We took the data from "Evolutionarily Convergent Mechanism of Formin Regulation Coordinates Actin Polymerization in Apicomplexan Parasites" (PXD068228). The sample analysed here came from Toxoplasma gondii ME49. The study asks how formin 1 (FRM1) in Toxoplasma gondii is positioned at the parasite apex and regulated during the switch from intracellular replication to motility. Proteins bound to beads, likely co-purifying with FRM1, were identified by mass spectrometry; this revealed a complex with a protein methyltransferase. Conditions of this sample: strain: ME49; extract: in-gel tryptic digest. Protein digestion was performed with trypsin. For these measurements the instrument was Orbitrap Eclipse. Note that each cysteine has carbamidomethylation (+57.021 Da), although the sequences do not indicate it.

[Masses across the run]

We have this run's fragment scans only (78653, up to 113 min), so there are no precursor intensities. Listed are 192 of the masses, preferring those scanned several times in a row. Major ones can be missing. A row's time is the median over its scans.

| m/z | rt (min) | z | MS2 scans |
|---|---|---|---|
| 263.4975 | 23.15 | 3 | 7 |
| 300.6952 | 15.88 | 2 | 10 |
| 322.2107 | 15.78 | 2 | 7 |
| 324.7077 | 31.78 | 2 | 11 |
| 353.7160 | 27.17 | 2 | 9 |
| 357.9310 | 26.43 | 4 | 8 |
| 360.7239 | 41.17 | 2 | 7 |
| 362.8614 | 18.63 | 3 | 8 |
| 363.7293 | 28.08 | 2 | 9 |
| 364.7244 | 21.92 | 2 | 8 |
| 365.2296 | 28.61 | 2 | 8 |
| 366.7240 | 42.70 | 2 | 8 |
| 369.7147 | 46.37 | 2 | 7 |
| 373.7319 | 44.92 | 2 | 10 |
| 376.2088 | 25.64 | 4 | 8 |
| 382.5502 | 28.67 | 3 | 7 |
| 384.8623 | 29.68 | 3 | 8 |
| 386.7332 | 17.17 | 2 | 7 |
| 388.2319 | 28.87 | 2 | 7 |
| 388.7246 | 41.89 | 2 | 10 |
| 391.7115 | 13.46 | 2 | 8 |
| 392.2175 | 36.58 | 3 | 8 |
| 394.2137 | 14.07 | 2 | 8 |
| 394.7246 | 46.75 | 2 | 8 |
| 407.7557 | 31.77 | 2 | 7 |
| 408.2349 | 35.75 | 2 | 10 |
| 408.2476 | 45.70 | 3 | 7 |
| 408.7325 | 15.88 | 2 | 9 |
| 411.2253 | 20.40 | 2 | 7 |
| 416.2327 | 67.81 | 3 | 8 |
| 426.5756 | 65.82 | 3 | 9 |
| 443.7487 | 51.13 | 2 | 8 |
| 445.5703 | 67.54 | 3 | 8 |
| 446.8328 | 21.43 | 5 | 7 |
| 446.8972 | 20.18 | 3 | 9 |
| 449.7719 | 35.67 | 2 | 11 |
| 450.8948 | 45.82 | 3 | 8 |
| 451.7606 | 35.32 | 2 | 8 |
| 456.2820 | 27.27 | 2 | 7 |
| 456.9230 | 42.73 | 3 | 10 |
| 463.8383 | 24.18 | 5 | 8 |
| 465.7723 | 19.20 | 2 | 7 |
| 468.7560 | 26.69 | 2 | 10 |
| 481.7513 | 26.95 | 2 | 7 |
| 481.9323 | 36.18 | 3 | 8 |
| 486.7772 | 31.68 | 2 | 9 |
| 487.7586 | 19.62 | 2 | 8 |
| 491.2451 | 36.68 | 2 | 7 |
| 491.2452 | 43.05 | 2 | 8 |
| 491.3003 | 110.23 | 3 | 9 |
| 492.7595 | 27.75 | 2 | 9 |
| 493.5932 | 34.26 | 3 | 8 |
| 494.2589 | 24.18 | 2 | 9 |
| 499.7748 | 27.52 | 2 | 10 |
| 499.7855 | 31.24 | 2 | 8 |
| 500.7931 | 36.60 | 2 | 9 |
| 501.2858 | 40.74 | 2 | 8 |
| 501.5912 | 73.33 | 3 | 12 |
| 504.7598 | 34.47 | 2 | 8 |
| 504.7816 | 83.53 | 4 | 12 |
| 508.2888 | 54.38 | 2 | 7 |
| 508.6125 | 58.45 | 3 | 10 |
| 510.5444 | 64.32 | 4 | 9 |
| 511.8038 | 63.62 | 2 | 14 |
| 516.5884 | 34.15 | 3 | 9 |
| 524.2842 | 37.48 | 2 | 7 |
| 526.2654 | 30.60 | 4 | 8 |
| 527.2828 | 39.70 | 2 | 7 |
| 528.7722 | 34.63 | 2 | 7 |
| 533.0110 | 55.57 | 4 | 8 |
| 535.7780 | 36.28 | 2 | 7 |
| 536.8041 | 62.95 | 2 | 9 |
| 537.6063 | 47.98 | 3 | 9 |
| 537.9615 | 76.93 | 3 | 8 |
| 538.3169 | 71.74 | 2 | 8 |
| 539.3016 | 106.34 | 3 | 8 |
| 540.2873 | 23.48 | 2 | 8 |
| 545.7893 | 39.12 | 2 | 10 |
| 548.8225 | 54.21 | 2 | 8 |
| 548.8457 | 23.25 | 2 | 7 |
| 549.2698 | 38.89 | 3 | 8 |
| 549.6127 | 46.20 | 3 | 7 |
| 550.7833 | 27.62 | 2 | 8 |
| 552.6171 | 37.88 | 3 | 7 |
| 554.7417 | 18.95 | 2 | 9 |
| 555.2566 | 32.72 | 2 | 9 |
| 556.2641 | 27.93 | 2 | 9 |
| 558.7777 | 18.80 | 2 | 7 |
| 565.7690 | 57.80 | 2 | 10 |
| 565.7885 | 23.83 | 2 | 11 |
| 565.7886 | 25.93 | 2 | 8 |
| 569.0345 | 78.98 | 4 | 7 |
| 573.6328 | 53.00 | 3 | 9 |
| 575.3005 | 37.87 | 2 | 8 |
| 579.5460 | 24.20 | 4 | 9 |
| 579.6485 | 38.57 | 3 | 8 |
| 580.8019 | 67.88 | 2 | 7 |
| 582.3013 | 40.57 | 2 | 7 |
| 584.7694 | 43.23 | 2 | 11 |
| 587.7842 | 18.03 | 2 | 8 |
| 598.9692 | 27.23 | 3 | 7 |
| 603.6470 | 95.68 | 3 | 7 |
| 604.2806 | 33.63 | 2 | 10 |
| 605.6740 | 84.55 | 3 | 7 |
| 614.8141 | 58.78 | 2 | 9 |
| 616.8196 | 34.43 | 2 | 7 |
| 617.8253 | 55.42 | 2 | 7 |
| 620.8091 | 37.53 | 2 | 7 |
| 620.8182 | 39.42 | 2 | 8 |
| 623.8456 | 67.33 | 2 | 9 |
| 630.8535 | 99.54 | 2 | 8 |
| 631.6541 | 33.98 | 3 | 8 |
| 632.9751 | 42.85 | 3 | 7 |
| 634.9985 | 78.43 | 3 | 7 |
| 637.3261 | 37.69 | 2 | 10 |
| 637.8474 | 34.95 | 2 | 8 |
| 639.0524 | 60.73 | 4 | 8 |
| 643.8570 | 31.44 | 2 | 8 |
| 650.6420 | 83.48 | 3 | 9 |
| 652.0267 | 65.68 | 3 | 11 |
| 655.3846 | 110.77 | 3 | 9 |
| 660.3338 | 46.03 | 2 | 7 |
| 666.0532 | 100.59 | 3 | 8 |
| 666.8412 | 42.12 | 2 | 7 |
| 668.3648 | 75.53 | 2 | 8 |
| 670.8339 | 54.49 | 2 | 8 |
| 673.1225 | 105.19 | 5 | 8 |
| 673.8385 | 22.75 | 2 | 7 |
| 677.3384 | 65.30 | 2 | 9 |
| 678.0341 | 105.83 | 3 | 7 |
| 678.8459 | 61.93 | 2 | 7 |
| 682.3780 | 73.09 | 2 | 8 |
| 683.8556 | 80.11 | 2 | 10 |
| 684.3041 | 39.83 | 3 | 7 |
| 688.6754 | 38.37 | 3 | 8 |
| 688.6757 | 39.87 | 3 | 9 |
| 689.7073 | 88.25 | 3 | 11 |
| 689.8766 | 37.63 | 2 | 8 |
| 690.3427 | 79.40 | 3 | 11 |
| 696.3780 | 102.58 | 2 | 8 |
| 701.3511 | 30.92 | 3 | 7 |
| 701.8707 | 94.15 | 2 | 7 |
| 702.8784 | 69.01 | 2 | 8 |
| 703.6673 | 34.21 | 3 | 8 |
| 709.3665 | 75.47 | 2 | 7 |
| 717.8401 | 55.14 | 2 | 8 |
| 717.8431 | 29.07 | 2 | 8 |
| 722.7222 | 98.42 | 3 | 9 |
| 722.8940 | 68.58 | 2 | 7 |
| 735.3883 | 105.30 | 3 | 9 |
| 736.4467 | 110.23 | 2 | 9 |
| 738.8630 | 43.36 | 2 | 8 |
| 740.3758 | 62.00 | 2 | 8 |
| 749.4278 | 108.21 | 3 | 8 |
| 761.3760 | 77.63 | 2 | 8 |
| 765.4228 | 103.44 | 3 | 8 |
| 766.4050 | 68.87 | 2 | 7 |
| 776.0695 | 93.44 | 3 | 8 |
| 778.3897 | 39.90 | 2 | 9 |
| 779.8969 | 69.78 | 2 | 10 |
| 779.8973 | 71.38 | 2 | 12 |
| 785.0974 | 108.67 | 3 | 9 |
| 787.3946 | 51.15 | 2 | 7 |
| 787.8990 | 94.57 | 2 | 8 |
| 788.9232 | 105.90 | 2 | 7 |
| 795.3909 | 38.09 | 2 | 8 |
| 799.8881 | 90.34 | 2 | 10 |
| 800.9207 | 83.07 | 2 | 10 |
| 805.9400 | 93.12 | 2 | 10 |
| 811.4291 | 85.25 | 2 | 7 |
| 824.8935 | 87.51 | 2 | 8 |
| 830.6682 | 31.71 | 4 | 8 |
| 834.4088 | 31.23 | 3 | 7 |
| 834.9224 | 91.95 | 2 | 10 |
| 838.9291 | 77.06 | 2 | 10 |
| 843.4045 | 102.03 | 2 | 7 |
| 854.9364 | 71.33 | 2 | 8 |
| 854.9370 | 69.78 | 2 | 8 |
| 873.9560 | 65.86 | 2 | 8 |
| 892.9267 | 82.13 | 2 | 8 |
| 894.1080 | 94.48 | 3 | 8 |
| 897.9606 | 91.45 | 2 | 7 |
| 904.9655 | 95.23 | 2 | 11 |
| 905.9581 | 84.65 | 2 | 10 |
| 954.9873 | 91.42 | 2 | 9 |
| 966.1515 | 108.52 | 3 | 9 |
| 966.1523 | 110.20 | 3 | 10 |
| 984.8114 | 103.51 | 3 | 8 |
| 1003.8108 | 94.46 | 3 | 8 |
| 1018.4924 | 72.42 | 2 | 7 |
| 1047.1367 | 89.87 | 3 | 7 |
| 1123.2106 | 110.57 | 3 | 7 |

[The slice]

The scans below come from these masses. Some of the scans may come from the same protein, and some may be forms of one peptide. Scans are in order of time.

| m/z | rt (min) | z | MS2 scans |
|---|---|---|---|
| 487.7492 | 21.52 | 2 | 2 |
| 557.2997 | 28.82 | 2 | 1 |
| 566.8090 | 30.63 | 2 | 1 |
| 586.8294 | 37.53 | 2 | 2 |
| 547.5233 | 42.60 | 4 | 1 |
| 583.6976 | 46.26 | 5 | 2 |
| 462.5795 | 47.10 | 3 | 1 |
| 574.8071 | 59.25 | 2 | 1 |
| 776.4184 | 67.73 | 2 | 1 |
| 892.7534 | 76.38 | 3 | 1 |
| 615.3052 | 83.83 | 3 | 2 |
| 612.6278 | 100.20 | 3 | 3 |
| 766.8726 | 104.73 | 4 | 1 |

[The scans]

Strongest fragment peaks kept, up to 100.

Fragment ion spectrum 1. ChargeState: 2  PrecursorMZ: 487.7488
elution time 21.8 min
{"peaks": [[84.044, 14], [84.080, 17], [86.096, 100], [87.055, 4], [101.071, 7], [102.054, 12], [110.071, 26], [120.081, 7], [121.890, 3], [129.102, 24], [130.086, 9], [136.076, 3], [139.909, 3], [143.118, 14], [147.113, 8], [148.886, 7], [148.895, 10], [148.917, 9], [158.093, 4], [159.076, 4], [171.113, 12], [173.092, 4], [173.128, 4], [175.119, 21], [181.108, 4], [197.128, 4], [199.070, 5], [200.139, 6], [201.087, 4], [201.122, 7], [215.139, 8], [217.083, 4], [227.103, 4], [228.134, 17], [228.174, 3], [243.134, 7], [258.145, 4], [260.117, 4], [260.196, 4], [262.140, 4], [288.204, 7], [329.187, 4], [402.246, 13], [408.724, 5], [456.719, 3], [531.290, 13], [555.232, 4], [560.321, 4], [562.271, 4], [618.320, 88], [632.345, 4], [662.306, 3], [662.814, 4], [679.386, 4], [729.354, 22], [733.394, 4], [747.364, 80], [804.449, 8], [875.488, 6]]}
Interpreted peaks:
175.12	y1 +R
288.20	y2 +L
402.25	y3 +N
531.29	y4 +E
618.32	y5 +S
747.36	y6 +E
228.13	b3 +GGL
158.09	y1-NH3
729.35	y6-H2O
87.06	a2
200.14	a3
143.12	GL-CO internal
171.11	GL internal
199.07	ES-H2O internal
215.14	LE-CO internal
217.08	ES internal
243.13	LE internal
84.04	imm(E-H2O)
86.10	imm(L/I)
102.05	imm(E)
Putative peptide: GGLESENLR
Probability: 0.99

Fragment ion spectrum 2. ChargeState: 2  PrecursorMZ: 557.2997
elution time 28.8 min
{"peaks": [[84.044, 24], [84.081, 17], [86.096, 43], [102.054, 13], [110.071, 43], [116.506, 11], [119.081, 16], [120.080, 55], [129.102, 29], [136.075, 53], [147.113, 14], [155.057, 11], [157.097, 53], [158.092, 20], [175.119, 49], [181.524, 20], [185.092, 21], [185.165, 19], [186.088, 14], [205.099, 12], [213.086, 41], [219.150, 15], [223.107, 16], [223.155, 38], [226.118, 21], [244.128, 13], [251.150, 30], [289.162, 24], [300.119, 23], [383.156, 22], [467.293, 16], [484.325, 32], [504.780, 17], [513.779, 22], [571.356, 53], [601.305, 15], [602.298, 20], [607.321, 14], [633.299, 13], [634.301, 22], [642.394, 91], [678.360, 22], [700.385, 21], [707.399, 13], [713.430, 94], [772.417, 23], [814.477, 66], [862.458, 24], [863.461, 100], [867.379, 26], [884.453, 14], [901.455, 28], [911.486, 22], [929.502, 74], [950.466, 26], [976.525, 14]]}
Interpreted peaks:
175.12	y1 +R
484.33	y4 +PVL
571.36	y5 +S
642.39	y6 +A
713.43	y7 +A
814.48	y8 +T
929.50	y9 +D
513.78	y10++ +P
185.09	b2 +SP
300.12	b3 +D
158.09	y1-NH3
467.29	y4-NH3
911.49	y9-H2O
504.78	y10-H2O++
383.16	b4-H2O
157.10	a2
213.09	PD internal
226.12	TAA-H2O internal
244.13	TAA internal
86.10	imm(L/I)
Putative peptide: SPDTAASPVLR
Probability: 0.99

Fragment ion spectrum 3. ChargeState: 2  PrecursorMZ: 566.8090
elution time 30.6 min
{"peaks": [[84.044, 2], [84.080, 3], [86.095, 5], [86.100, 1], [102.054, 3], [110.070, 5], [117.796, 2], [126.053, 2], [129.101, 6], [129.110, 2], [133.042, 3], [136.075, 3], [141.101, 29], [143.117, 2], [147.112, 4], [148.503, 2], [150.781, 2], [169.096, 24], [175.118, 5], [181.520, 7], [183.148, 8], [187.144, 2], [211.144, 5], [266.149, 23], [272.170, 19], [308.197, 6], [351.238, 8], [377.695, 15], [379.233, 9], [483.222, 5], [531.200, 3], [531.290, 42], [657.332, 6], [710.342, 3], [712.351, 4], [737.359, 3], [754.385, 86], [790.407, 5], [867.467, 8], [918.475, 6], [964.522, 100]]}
Interpreted peaks:
175.12	y1 +R
272.17	y2 +P
657.33	y6
754.39	y7 +P
377.70	y7++
867.47	y8 +L
964.52	y9 +P
531.29	y10++ +P
169.10	b2 +AP
266.15	b3 +P
379.23	b4 +L
737.36	y7-NH3
141.10	a2
351.24	a4
183.15	PL-CO internal
211.14	PL internal
308.20	PPL internal
483.22	PGAQE internal
84.04	imm(E-H2O)
86.10	imm(L/I)
102.05	imm(E)
Putative peptide: APPLPGAQEPR
Probability: 0.99

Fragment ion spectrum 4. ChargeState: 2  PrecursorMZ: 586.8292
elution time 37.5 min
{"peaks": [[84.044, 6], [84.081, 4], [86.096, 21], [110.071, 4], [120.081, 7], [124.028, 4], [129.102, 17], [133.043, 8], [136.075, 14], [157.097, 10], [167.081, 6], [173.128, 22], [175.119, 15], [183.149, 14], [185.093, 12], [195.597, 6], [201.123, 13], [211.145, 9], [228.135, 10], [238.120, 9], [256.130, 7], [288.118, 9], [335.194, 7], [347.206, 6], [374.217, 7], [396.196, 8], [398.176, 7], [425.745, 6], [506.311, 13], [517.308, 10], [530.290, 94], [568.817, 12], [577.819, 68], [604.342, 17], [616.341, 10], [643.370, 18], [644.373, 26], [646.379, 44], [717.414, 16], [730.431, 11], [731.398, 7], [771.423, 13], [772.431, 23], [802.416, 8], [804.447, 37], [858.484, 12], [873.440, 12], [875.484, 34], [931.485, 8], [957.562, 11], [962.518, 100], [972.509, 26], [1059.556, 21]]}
Interpreted peaks:
335.19	y3 +STK
646.38	y6 +PLT
717.41	y7 +A
804.45	y8 +S
875.48	y9 +A
962.52	y10 +S
530.29	y11++ +P
211.15	b2 +LP
129.10	y1-H2O
183.15	a2
157.10	PS-CO internal
167.08	PS-H2O internal
185.09	PS internal
238.12	PSA-H2O internal
256.13	PSA internal
84.08	imm(K-NH3)
86.10	imm(L/I)
Putative peptide: LPSASAPLTSTK
Probability: 0.99

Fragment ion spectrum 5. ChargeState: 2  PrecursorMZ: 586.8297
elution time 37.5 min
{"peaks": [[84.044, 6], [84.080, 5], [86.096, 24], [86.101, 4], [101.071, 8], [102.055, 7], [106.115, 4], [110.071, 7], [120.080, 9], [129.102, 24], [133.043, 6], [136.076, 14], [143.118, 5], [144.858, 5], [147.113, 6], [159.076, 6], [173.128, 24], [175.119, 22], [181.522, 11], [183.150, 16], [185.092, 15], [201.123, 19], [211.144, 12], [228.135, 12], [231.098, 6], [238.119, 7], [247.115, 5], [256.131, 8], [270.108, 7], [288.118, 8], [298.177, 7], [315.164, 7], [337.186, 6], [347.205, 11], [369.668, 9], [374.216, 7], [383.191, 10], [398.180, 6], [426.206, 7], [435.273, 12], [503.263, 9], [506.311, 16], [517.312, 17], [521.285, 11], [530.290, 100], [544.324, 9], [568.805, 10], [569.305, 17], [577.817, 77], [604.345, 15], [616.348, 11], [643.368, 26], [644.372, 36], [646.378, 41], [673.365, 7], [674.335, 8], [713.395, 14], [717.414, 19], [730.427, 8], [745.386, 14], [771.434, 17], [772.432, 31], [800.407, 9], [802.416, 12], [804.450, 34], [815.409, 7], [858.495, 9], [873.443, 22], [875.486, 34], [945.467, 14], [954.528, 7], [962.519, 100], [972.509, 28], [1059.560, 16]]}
The same precursor as scan 4 and at about the same time. The peaks in common include scan 4's b2, y6, y7, y8, y9, y10 and y11++.
Interpreted peaks:
147.11	y1 +K
646.38	y6
717.41	y7 +A
804.45	y8 +S
875.49	y9 +A
962.52	y10 +S
1059.56	y11 +P
530.29	y11++
211.14	b2 +LP
298.18	b3 +S
129.10	y1-H2O
521.29	y11-H2O++
183.15	a2
159.08	SA internal
185.09	PS internal
238.12	PSA-H2O internal
256.13	PSA internal
84.08	imm(K-NH3)
86.10	imm(L/I)
Putative peptide: LPSASAPLTSTK
Probability: 0.99

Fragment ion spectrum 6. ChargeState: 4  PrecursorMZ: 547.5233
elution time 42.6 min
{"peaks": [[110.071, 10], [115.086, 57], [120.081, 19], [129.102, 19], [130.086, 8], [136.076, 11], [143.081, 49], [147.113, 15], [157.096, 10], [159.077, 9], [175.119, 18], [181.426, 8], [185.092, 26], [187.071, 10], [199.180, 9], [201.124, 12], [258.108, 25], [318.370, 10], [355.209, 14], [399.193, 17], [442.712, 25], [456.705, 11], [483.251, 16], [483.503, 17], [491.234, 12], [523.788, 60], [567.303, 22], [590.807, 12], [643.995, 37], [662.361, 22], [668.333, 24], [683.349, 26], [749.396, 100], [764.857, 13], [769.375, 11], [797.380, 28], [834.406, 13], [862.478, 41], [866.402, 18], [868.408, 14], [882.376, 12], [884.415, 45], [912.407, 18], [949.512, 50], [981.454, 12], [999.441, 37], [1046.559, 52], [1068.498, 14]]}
Interpreted peaks:
147.11	y1 +K
662.36	y5
749.40	y6 +S
862.48	y7 +L
949.51	y8 +S
1046.56	y9 +P
523.79	y9++
567.30	y10++ +S
644.00	y17+++
483.25	y17++++
143.08	b2 +AA
258.11	b3 +D
129.10	y1-H2O
130.09	y1-NH3
115.09	a2
157.10	PS-CO internal
159.08	AD-CO internal
185.09	PS internal
187.07	AD internal
201.12	SL internal
355.21	PTR internal
668.33	PTRPSE internal
120.08	imm(F)
483.50	y17++++ M+1
Putative peptide: AADPTRPSEESPSLSFRPDK
Probability: 0.90

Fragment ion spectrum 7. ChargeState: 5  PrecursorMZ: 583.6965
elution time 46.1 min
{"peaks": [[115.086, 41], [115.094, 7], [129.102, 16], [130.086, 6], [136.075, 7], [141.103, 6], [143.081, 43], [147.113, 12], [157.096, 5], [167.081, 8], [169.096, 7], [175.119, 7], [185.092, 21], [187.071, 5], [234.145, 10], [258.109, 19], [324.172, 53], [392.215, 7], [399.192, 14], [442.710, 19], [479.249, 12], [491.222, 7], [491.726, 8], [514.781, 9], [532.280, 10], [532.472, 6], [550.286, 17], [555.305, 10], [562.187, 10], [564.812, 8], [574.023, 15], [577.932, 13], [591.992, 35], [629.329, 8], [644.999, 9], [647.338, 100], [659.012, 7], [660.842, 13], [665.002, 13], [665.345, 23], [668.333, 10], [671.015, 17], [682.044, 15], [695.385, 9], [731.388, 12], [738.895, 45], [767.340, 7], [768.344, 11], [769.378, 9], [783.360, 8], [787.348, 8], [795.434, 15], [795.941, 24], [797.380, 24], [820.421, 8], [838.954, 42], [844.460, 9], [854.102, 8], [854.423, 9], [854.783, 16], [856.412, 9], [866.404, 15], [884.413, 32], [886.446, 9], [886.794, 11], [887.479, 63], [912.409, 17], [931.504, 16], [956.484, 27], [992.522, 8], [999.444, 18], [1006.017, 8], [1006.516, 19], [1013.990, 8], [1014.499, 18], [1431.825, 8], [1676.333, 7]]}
Relative to scan 6, the neutral mass is about 727.38 Da heavier. Shared peaks include scan 6's b2, b3 and y1. Moved by the same mass, divided by the ion's charge: scan 6's y9++ to 887.48 (y17++ here), y17+++ to 886.45 (y25+++ here).
Interpreted peaks:
147.11	y1 +K
234.15	y2 +S
392.22	y4 +SA
479.25	y5 +S
550.29	y6 +A
647.34	y7 +P
324.17	y7++
695.39	y13++
738.90	y14++ +S
795.43	y15++ +L
838.95	y16++ +S
887.48	y17++ +P
591.99	y17+++
820.42	y23+++
854.10	y24+++ +T
886.45	y25+++ +P
143.08	b2 +AA
258.11	b3 +D
129.10	y1-H2O
130.09	y1-NH3
532.28	y6-H2O
629.33	y7-H2O
115.09	a2
141.10	PA-CO internal
157.10	PS-CO internal
167.08	PS-H2O internal
169.10	PA internal
185.09	PS internal
187.07	AD internal
668.33	PTRPSE internal
795.94	y15++ M+1
Putative peptide: AADPTRPSEESPSLSFRPDKVPASSASK
Probability: 0.99

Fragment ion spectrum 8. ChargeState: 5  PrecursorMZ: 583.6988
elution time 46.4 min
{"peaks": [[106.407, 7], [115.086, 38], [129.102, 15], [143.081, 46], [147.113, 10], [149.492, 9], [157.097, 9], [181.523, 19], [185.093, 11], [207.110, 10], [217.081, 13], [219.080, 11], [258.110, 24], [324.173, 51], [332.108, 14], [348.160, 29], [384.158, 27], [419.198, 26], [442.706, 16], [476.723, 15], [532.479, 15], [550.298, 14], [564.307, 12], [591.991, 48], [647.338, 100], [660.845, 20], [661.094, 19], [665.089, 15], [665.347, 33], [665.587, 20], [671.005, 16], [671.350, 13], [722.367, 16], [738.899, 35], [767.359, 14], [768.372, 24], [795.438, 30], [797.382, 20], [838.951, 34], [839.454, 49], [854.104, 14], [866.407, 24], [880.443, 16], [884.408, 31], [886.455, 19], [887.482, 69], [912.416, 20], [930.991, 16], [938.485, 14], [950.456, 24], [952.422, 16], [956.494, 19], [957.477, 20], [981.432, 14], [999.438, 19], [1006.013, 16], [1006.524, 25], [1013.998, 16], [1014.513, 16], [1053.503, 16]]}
Same precursor as scan 7 and at about the same time. Shared peaks include scan 7's y7++, y14++, y15++, y16++, y17++, y17+++, y24+++ and y25+++.
Interpreted peaks:
147.11	y1 +K
647.34	y7
324.17	y7++
738.90	y14++
795.44	y15++ +L
838.95	y16++ +S
887.48	y17++ +P
591.99	y17+++
930.99	y18++ +S
854.10	y24+++
886.46	y25+++ +P
143.08	b2 +AA
258.11	b3 +D
129.10	y1-H2O
115.09	a2
839.45	y16++ M+1
Putative peptide: AADPTRPSEESPSLSFRPDKVPASSASK
Probability: 0.90

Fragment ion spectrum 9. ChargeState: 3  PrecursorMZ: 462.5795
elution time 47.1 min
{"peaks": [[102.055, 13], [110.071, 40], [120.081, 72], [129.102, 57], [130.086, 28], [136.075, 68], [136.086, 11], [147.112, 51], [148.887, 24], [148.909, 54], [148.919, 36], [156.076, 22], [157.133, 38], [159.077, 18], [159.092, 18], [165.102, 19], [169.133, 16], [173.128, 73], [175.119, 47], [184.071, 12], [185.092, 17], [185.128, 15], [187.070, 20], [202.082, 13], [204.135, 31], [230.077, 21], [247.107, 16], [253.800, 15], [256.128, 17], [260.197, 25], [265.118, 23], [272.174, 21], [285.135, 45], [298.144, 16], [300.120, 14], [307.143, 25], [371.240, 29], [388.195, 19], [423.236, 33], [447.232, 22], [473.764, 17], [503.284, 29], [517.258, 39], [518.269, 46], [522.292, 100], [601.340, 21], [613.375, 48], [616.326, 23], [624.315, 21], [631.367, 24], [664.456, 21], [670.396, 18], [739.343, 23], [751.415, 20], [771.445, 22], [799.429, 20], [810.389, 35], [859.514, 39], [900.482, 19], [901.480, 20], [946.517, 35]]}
Interpreted peaks:
147.11	y1 +K
260.20	y2 +I
503.28	y4 +NE
631.37	y5 +K
946.52	y8 +SDL
473.76	y8++
522.29	y9++ +P
230.08	b2 +ND
129.10	y1-H2O
130.09	y1-NH3
613.38	y5-H2O
202.08	a2
300.12	PSD internal
102.06	imm(E)
Putative peptide: NDIPSDLKNEIK
Probability: 0.99

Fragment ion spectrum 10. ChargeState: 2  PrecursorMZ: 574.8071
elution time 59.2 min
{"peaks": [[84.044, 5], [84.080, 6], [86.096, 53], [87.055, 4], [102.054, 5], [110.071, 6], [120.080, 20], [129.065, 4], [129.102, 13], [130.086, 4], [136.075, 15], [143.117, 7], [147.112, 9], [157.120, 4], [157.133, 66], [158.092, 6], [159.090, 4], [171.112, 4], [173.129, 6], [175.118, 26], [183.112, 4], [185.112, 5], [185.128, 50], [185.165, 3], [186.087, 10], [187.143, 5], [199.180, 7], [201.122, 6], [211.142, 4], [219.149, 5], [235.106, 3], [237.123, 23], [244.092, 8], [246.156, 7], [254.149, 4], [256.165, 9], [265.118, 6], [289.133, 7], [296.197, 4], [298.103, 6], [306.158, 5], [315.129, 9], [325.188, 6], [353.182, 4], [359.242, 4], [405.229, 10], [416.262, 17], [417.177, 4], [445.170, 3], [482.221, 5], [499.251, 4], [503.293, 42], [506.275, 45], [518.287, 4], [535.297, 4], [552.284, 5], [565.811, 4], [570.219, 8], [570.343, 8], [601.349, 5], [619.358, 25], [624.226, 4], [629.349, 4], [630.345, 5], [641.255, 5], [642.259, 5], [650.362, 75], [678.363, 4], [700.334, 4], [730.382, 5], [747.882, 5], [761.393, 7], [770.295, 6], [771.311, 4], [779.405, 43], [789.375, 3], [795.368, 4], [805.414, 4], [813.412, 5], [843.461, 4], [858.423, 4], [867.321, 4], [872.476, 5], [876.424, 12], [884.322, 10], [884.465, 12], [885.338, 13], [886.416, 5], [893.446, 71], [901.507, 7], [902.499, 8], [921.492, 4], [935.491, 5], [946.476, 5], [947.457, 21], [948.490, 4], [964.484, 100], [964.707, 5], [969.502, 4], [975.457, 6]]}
Interpreted peaks:
175.12	y1 +R
246.16	y2 +A
359.24	y3 +L
416.26	y4 +G
503.29	y5 +S
650.36	y6 +F
779.41	y7 +E
893.45	y8 +N
964.48	y9 +A
185.13	b2 +AL
256.17	b3 +A
499.25	b5 +NE
158.09	y1-NH3
761.39	y7-H2O
876.42	y8-NH3
946.48	y9-H2O
947.46	y9-NH3
353.18	b4-NH3
482.22	b5-NH3
157.13	a2
143.12	GL-CO internal
171.11	GL internal
186.09	AN internal
235.11	FS internal
244.09	NE internal
315.13	ANE internal
84.04	imm(E-H2O)
86.10	imm(L/I)
87.06	imm(N)
102.05	imm(E)
120.08	imm(F)
Putative peptide: ALANEFSGLAR
Probability: 0.99

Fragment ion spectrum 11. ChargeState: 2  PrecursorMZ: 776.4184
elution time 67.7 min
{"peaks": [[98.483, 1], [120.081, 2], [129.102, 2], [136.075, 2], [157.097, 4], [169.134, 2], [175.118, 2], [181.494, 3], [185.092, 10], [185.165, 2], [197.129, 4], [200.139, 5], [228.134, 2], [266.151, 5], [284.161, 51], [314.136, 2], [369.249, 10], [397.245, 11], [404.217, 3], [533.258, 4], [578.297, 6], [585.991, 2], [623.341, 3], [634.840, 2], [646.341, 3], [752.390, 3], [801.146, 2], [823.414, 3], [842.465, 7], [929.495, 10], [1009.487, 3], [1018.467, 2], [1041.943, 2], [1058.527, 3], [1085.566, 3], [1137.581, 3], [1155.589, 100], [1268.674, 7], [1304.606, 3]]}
Interpreted peaks:
404.22	y4
533.26	y5 +E
646.34	y6 +L
842.47	y8 +PV
929.50	y9 +S
1155.59	y11 +PE
578.30	y11++
1268.67	y12 +I
634.84	y12++
185.09	b2 +SP
284.16	b3 +V
397.25	b4 +I
623.34	b6 +PE
129.10	y1-H2O
1137.58	y11-H2O
266.15	b3-H2O
157.10	a2
369.25	a4
169.13	PV-CO internal
197.13	PV internal
314.14	PES internal
Putative peptide: SPVIPESPVLEAGEK
Probability: 0.99

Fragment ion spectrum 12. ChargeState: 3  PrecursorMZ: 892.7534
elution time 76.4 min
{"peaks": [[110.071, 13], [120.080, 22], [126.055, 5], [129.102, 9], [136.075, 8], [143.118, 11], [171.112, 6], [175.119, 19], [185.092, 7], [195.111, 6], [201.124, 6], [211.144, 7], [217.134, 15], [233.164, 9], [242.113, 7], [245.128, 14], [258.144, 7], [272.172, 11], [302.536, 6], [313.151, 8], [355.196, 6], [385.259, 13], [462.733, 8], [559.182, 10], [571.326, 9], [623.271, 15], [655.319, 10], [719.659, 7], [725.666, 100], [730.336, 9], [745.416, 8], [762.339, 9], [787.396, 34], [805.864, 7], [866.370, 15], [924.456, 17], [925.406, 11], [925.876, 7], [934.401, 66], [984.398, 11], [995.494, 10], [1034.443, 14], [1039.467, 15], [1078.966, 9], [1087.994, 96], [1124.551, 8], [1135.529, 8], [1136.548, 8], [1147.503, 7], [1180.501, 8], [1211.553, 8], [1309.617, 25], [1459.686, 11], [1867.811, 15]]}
Interpreted peaks:
175.12	y1 +R
272.17	y2 +P
385.26	y3 +L
571.33	y5 +GE
787.40	y7 +SE
924.46	y8 +H
462.73	y8++
995.49	y9 +A
1124.55	y10 +E
1309.62	y12 +GQ
655.32	y12++
805.86	y15++ +GED
1867.81	y17 +PC
934.40	y17++
1039.47	y19++ +PL
1087.99	y20++ +P
171.11	b2 +GI
258.14	b3 +S
355.20	b4 +P
925.41	y17-H2O++
925.88	y17-NH3++
1078.97	y20-H2O++
143.12	a2
185.09	SP internal
201.12	IS internal
211.14	PL internal
217.13	PF-CO internal
245.13	PF internal
559.18	PCGED internal
110.07	imm(H)
120.08	imm(F)
Putative peptide: GISPFPPLPCGEDGQEAHSEGELPR
Probability: 0.99

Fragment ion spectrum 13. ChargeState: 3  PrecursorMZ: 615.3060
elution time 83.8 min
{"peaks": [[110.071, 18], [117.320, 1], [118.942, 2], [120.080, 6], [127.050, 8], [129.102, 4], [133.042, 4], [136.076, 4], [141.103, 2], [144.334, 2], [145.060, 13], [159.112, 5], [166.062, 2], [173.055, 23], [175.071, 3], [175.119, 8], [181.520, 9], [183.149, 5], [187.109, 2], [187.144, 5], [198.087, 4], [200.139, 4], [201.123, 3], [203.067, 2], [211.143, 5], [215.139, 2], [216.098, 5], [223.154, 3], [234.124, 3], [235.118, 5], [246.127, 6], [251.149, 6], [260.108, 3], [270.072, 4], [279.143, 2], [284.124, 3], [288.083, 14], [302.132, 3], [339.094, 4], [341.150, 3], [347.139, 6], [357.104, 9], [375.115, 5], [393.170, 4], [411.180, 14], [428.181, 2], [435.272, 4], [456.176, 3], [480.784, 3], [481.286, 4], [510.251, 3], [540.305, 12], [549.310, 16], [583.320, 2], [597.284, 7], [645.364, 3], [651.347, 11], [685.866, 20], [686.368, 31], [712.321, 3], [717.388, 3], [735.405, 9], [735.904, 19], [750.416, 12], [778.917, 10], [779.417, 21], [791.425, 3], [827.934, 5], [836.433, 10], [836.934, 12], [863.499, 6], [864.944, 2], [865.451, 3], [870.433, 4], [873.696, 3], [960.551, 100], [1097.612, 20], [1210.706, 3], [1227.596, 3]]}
Interpreted peaks:
175.12	y1 +R
435.27	y3 +FI
651.35	y5 +SE
750.42	y6 +V
863.50	y7 +I
960.55	y8 +P
480.78	y8++
1097.61	y9 +H
549.31	y9++
1210.71	y10 +I
685.87	y11++ +C
735.41	y12++ +V
778.92	y13++ +S
836.43	y14++ +D
864.94	y15++ +G
173.06	b2 +DG
288.08	b3 +D
375.12	b4 +S
597.28	b11++
540.31	y9-H2O++
270.07	b3-H2O
357.10	b4-H2O
456.18	b5-H2O
145.06	a2
159.11	SV-CO internal
175.07	DS-CO internal
183.15	PI-CO internal
187.11	SV internal
203.07	DS internal
211.14	PI internal
223.15	IH-CO internal
235.12	HP internal
251.15	IH internal
260.11	VC internal
347.14	SVC internal
411.18	CIH internal
510.25	VCIH internal
110.07	imm(H)
120.08	imm(F)
133.04	imm(C(cam))
481.29	y8++ M+1
686.37	y11++ M+1
836.93	y14++ M+1
865.45	y15++ M+1
Putative peptide: DGDSVCIHPIVSEFIR
Probability: 0.99

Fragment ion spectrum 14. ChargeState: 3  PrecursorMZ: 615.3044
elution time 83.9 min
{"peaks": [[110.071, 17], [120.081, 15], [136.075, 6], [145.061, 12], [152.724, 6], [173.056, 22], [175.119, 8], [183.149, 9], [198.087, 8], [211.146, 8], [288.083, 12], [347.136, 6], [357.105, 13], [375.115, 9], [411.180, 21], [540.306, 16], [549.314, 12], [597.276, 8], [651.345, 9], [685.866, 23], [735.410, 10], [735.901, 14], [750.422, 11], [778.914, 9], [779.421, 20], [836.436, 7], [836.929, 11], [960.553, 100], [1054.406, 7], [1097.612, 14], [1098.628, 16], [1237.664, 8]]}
The same precursor as scan 13 and at about the same time. Shared peaks include that scan's y6, y8, y9, y9++, y11++, y12++, y13++ and y14++.
Interpreted peaks:
175.12	y1 +R
651.35	y5
750.42	y6 +V
960.55	y8 +PI
1097.61	y9 +H
549.31	y9++
685.87	y11++ +CI
735.41	y12++ +V
778.91	y13++ +S
836.44	y14++ +D
173.06	b2 +DG
288.08	b3 +D
375.12	b4 +S
597.28	b11++
540.31	y9-H2O++
357.11	b4-H2O
145.06	a2
183.15	PI-CO internal
211.15	PI internal
347.14	SVC internal
411.18	CIH internal
110.07	imm(H)
120.08	imm(F)
Putative peptide: DGDSVCIHPIVSEFIR
Probability: 0.99

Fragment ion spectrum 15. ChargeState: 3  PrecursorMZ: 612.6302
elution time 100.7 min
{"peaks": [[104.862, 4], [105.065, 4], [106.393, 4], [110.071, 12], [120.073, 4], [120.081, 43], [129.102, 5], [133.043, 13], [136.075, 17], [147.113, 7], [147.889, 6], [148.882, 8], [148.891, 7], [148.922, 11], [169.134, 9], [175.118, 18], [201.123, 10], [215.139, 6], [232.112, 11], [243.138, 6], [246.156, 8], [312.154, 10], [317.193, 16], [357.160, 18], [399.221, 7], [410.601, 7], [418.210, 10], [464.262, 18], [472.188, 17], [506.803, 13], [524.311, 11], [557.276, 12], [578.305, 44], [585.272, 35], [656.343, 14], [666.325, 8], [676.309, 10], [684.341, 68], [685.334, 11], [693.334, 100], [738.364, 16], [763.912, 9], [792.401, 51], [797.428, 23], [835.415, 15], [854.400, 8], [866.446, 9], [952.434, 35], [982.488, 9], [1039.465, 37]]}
Interpreted peaks:
175.12	y1 +R
246.16	y2 +A
317.19	y3 +A
464.26	y4 +F
578.31	y5 +N
693.33	y6 +D
792.40	y7 +V
952.43	y8 +C
1039.47	y9 +S
357.16	b3 +CPV
472.19	b4 +D
585.27	b5 +L
684.34	b6 +V
797.43	b7 +L
676.31	y6-NH3
666.33	b6-H2O
866.45	b8-H2O
133.04	a1
557.28	a5
656.34	a6
201.12	LS internal
312.15	PVD internal
524.31	PVDLV internal
120.08	imm(F)
Putative peptide: CPVDLVLSCVDNFAAR
Probability: 0.99
Another precursor seems to contribute: HAGWSPAFFPPFFGDR (3+), giving y6 738.36, y7 835.42, b8 854.40, y8 982.49

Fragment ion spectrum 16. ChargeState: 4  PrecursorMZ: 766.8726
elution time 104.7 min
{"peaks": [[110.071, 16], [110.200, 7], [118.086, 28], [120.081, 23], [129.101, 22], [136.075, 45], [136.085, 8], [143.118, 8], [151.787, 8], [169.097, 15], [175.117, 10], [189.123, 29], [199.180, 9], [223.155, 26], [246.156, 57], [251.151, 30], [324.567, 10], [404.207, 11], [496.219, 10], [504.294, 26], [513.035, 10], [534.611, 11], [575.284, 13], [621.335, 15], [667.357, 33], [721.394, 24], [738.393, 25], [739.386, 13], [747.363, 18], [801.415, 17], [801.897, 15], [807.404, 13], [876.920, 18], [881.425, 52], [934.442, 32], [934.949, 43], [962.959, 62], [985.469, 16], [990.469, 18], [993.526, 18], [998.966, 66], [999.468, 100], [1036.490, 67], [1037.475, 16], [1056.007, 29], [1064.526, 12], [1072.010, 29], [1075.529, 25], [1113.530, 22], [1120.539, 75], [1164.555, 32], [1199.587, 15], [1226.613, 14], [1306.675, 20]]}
Interpreted peaks:
175.12	y1 +R
246.16	y2 +A
621.34	y5 +FLD
721.39	y12++
801.42	y13++ +C
534.61	y13+++
881.43	y14++ +C
962.96	y15++ +Y
1036.49	y16++ +F
1072.01	y17++ +A
1120.54	y18++ +P
747.36	y18+++
251.15	b2 +HI
504.29	b5 +PGV
667.36	b6 +Y
738.39	b7 +A
993.53	b10 +SPA
404.21	b8-H2O++
223.16	a2
169.10	PA internal
575.28	PGVYAS internal
110.07	imm(H)
120.08	imm(F)
136.08	imm(Y)
Putative peptide: HIPGVYASPAFYCCPIRPLEDFLDAR
Probability: 0.99

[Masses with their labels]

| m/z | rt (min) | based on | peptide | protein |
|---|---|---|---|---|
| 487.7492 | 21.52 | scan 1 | GGLESENLR | C-5 cytosine-specific DNA methylase superfamily protein (S8GF75) |
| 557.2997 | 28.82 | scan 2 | SPDTAASPVLR | Pyruvate phosphate dikinase, pep/pyruvate binding domain-containing protein (S8EX81) |
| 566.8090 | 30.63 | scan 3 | APPLPGAQEPR | C-5 cytosine-specific DNA methylase superfamily protein (S8GF75) |
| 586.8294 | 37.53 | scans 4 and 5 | LPSASAPLTSTK | C-5 cytosine-specific DNA methylase superfamily protein (S8GF75) |
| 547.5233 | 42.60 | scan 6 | AADPTRPSEESPSLSFRPDK | C-5 cytosine-specific DNA methylase superfamily protein (S8GF75) |
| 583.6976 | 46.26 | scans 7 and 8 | AADPTRPSEESPSLSFRPDKVPASSASK | C-5 cytosine-specific DNA methylase superfamily protein (S8GF75) |
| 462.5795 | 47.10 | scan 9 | NDIPSDLKNEIK | Pyruvate phosphate dikinase, pep/pyruvate binding domain-containing protein (S8EX81) |
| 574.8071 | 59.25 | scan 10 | ALANEFSGLAR | Pyruvate phosphate dikinase, pep/pyruvate binding domain-containing protein (S8EX81) |
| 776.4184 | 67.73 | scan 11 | SPVIPESPVLEAGEK | C-5 cytosine-specific DNA methylase superfamily protein (S8GF75) |
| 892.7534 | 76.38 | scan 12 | GISPFPPLPCGEDGQEAHSEGELPR | C-5 cytosine-specific DNA methylase superfamily protein (S8GF75) |
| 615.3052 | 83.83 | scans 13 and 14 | DGDSVCIHPIVSEFIR | C-5 cytosine-specific DNA methylase superfamily protein (S8GF75) |
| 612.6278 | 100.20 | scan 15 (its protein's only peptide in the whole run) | CPVDLVLSCVDNFAAR | Ubiquitin-like modifier-activating enzyme 5 (A0A125YMG7) (rests on one peptide) |
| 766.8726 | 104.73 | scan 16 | HIPGVYASPAFYCCPIRPLEDFLDAR | C-5 cytosine-specific DNA methylase superfamily protein (S8GF75) |

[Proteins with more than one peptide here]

- Scans 1, 3, 4, 5, 6, 7, 8, 11, 12, 13, 14 and 16: 9 peptides of C-5 cytosine-specific DNA methylase superfamily protein (TGME49_243610, S8GF75). These scans cover residues 32-56, 82-90, 131-146, 235-249, 337-364, 420-431, 695-720 and 744-754 of its 883 residues.
- Scans 2, 9 and 10: 3 peptides of Pyruvate phosphate dikinase, pep/pyruvate binding domain-containing protein (TGME49_290960, S8EX81). These scans cover residues 144-154, 351-362 and 550-560 of its 1239 residues.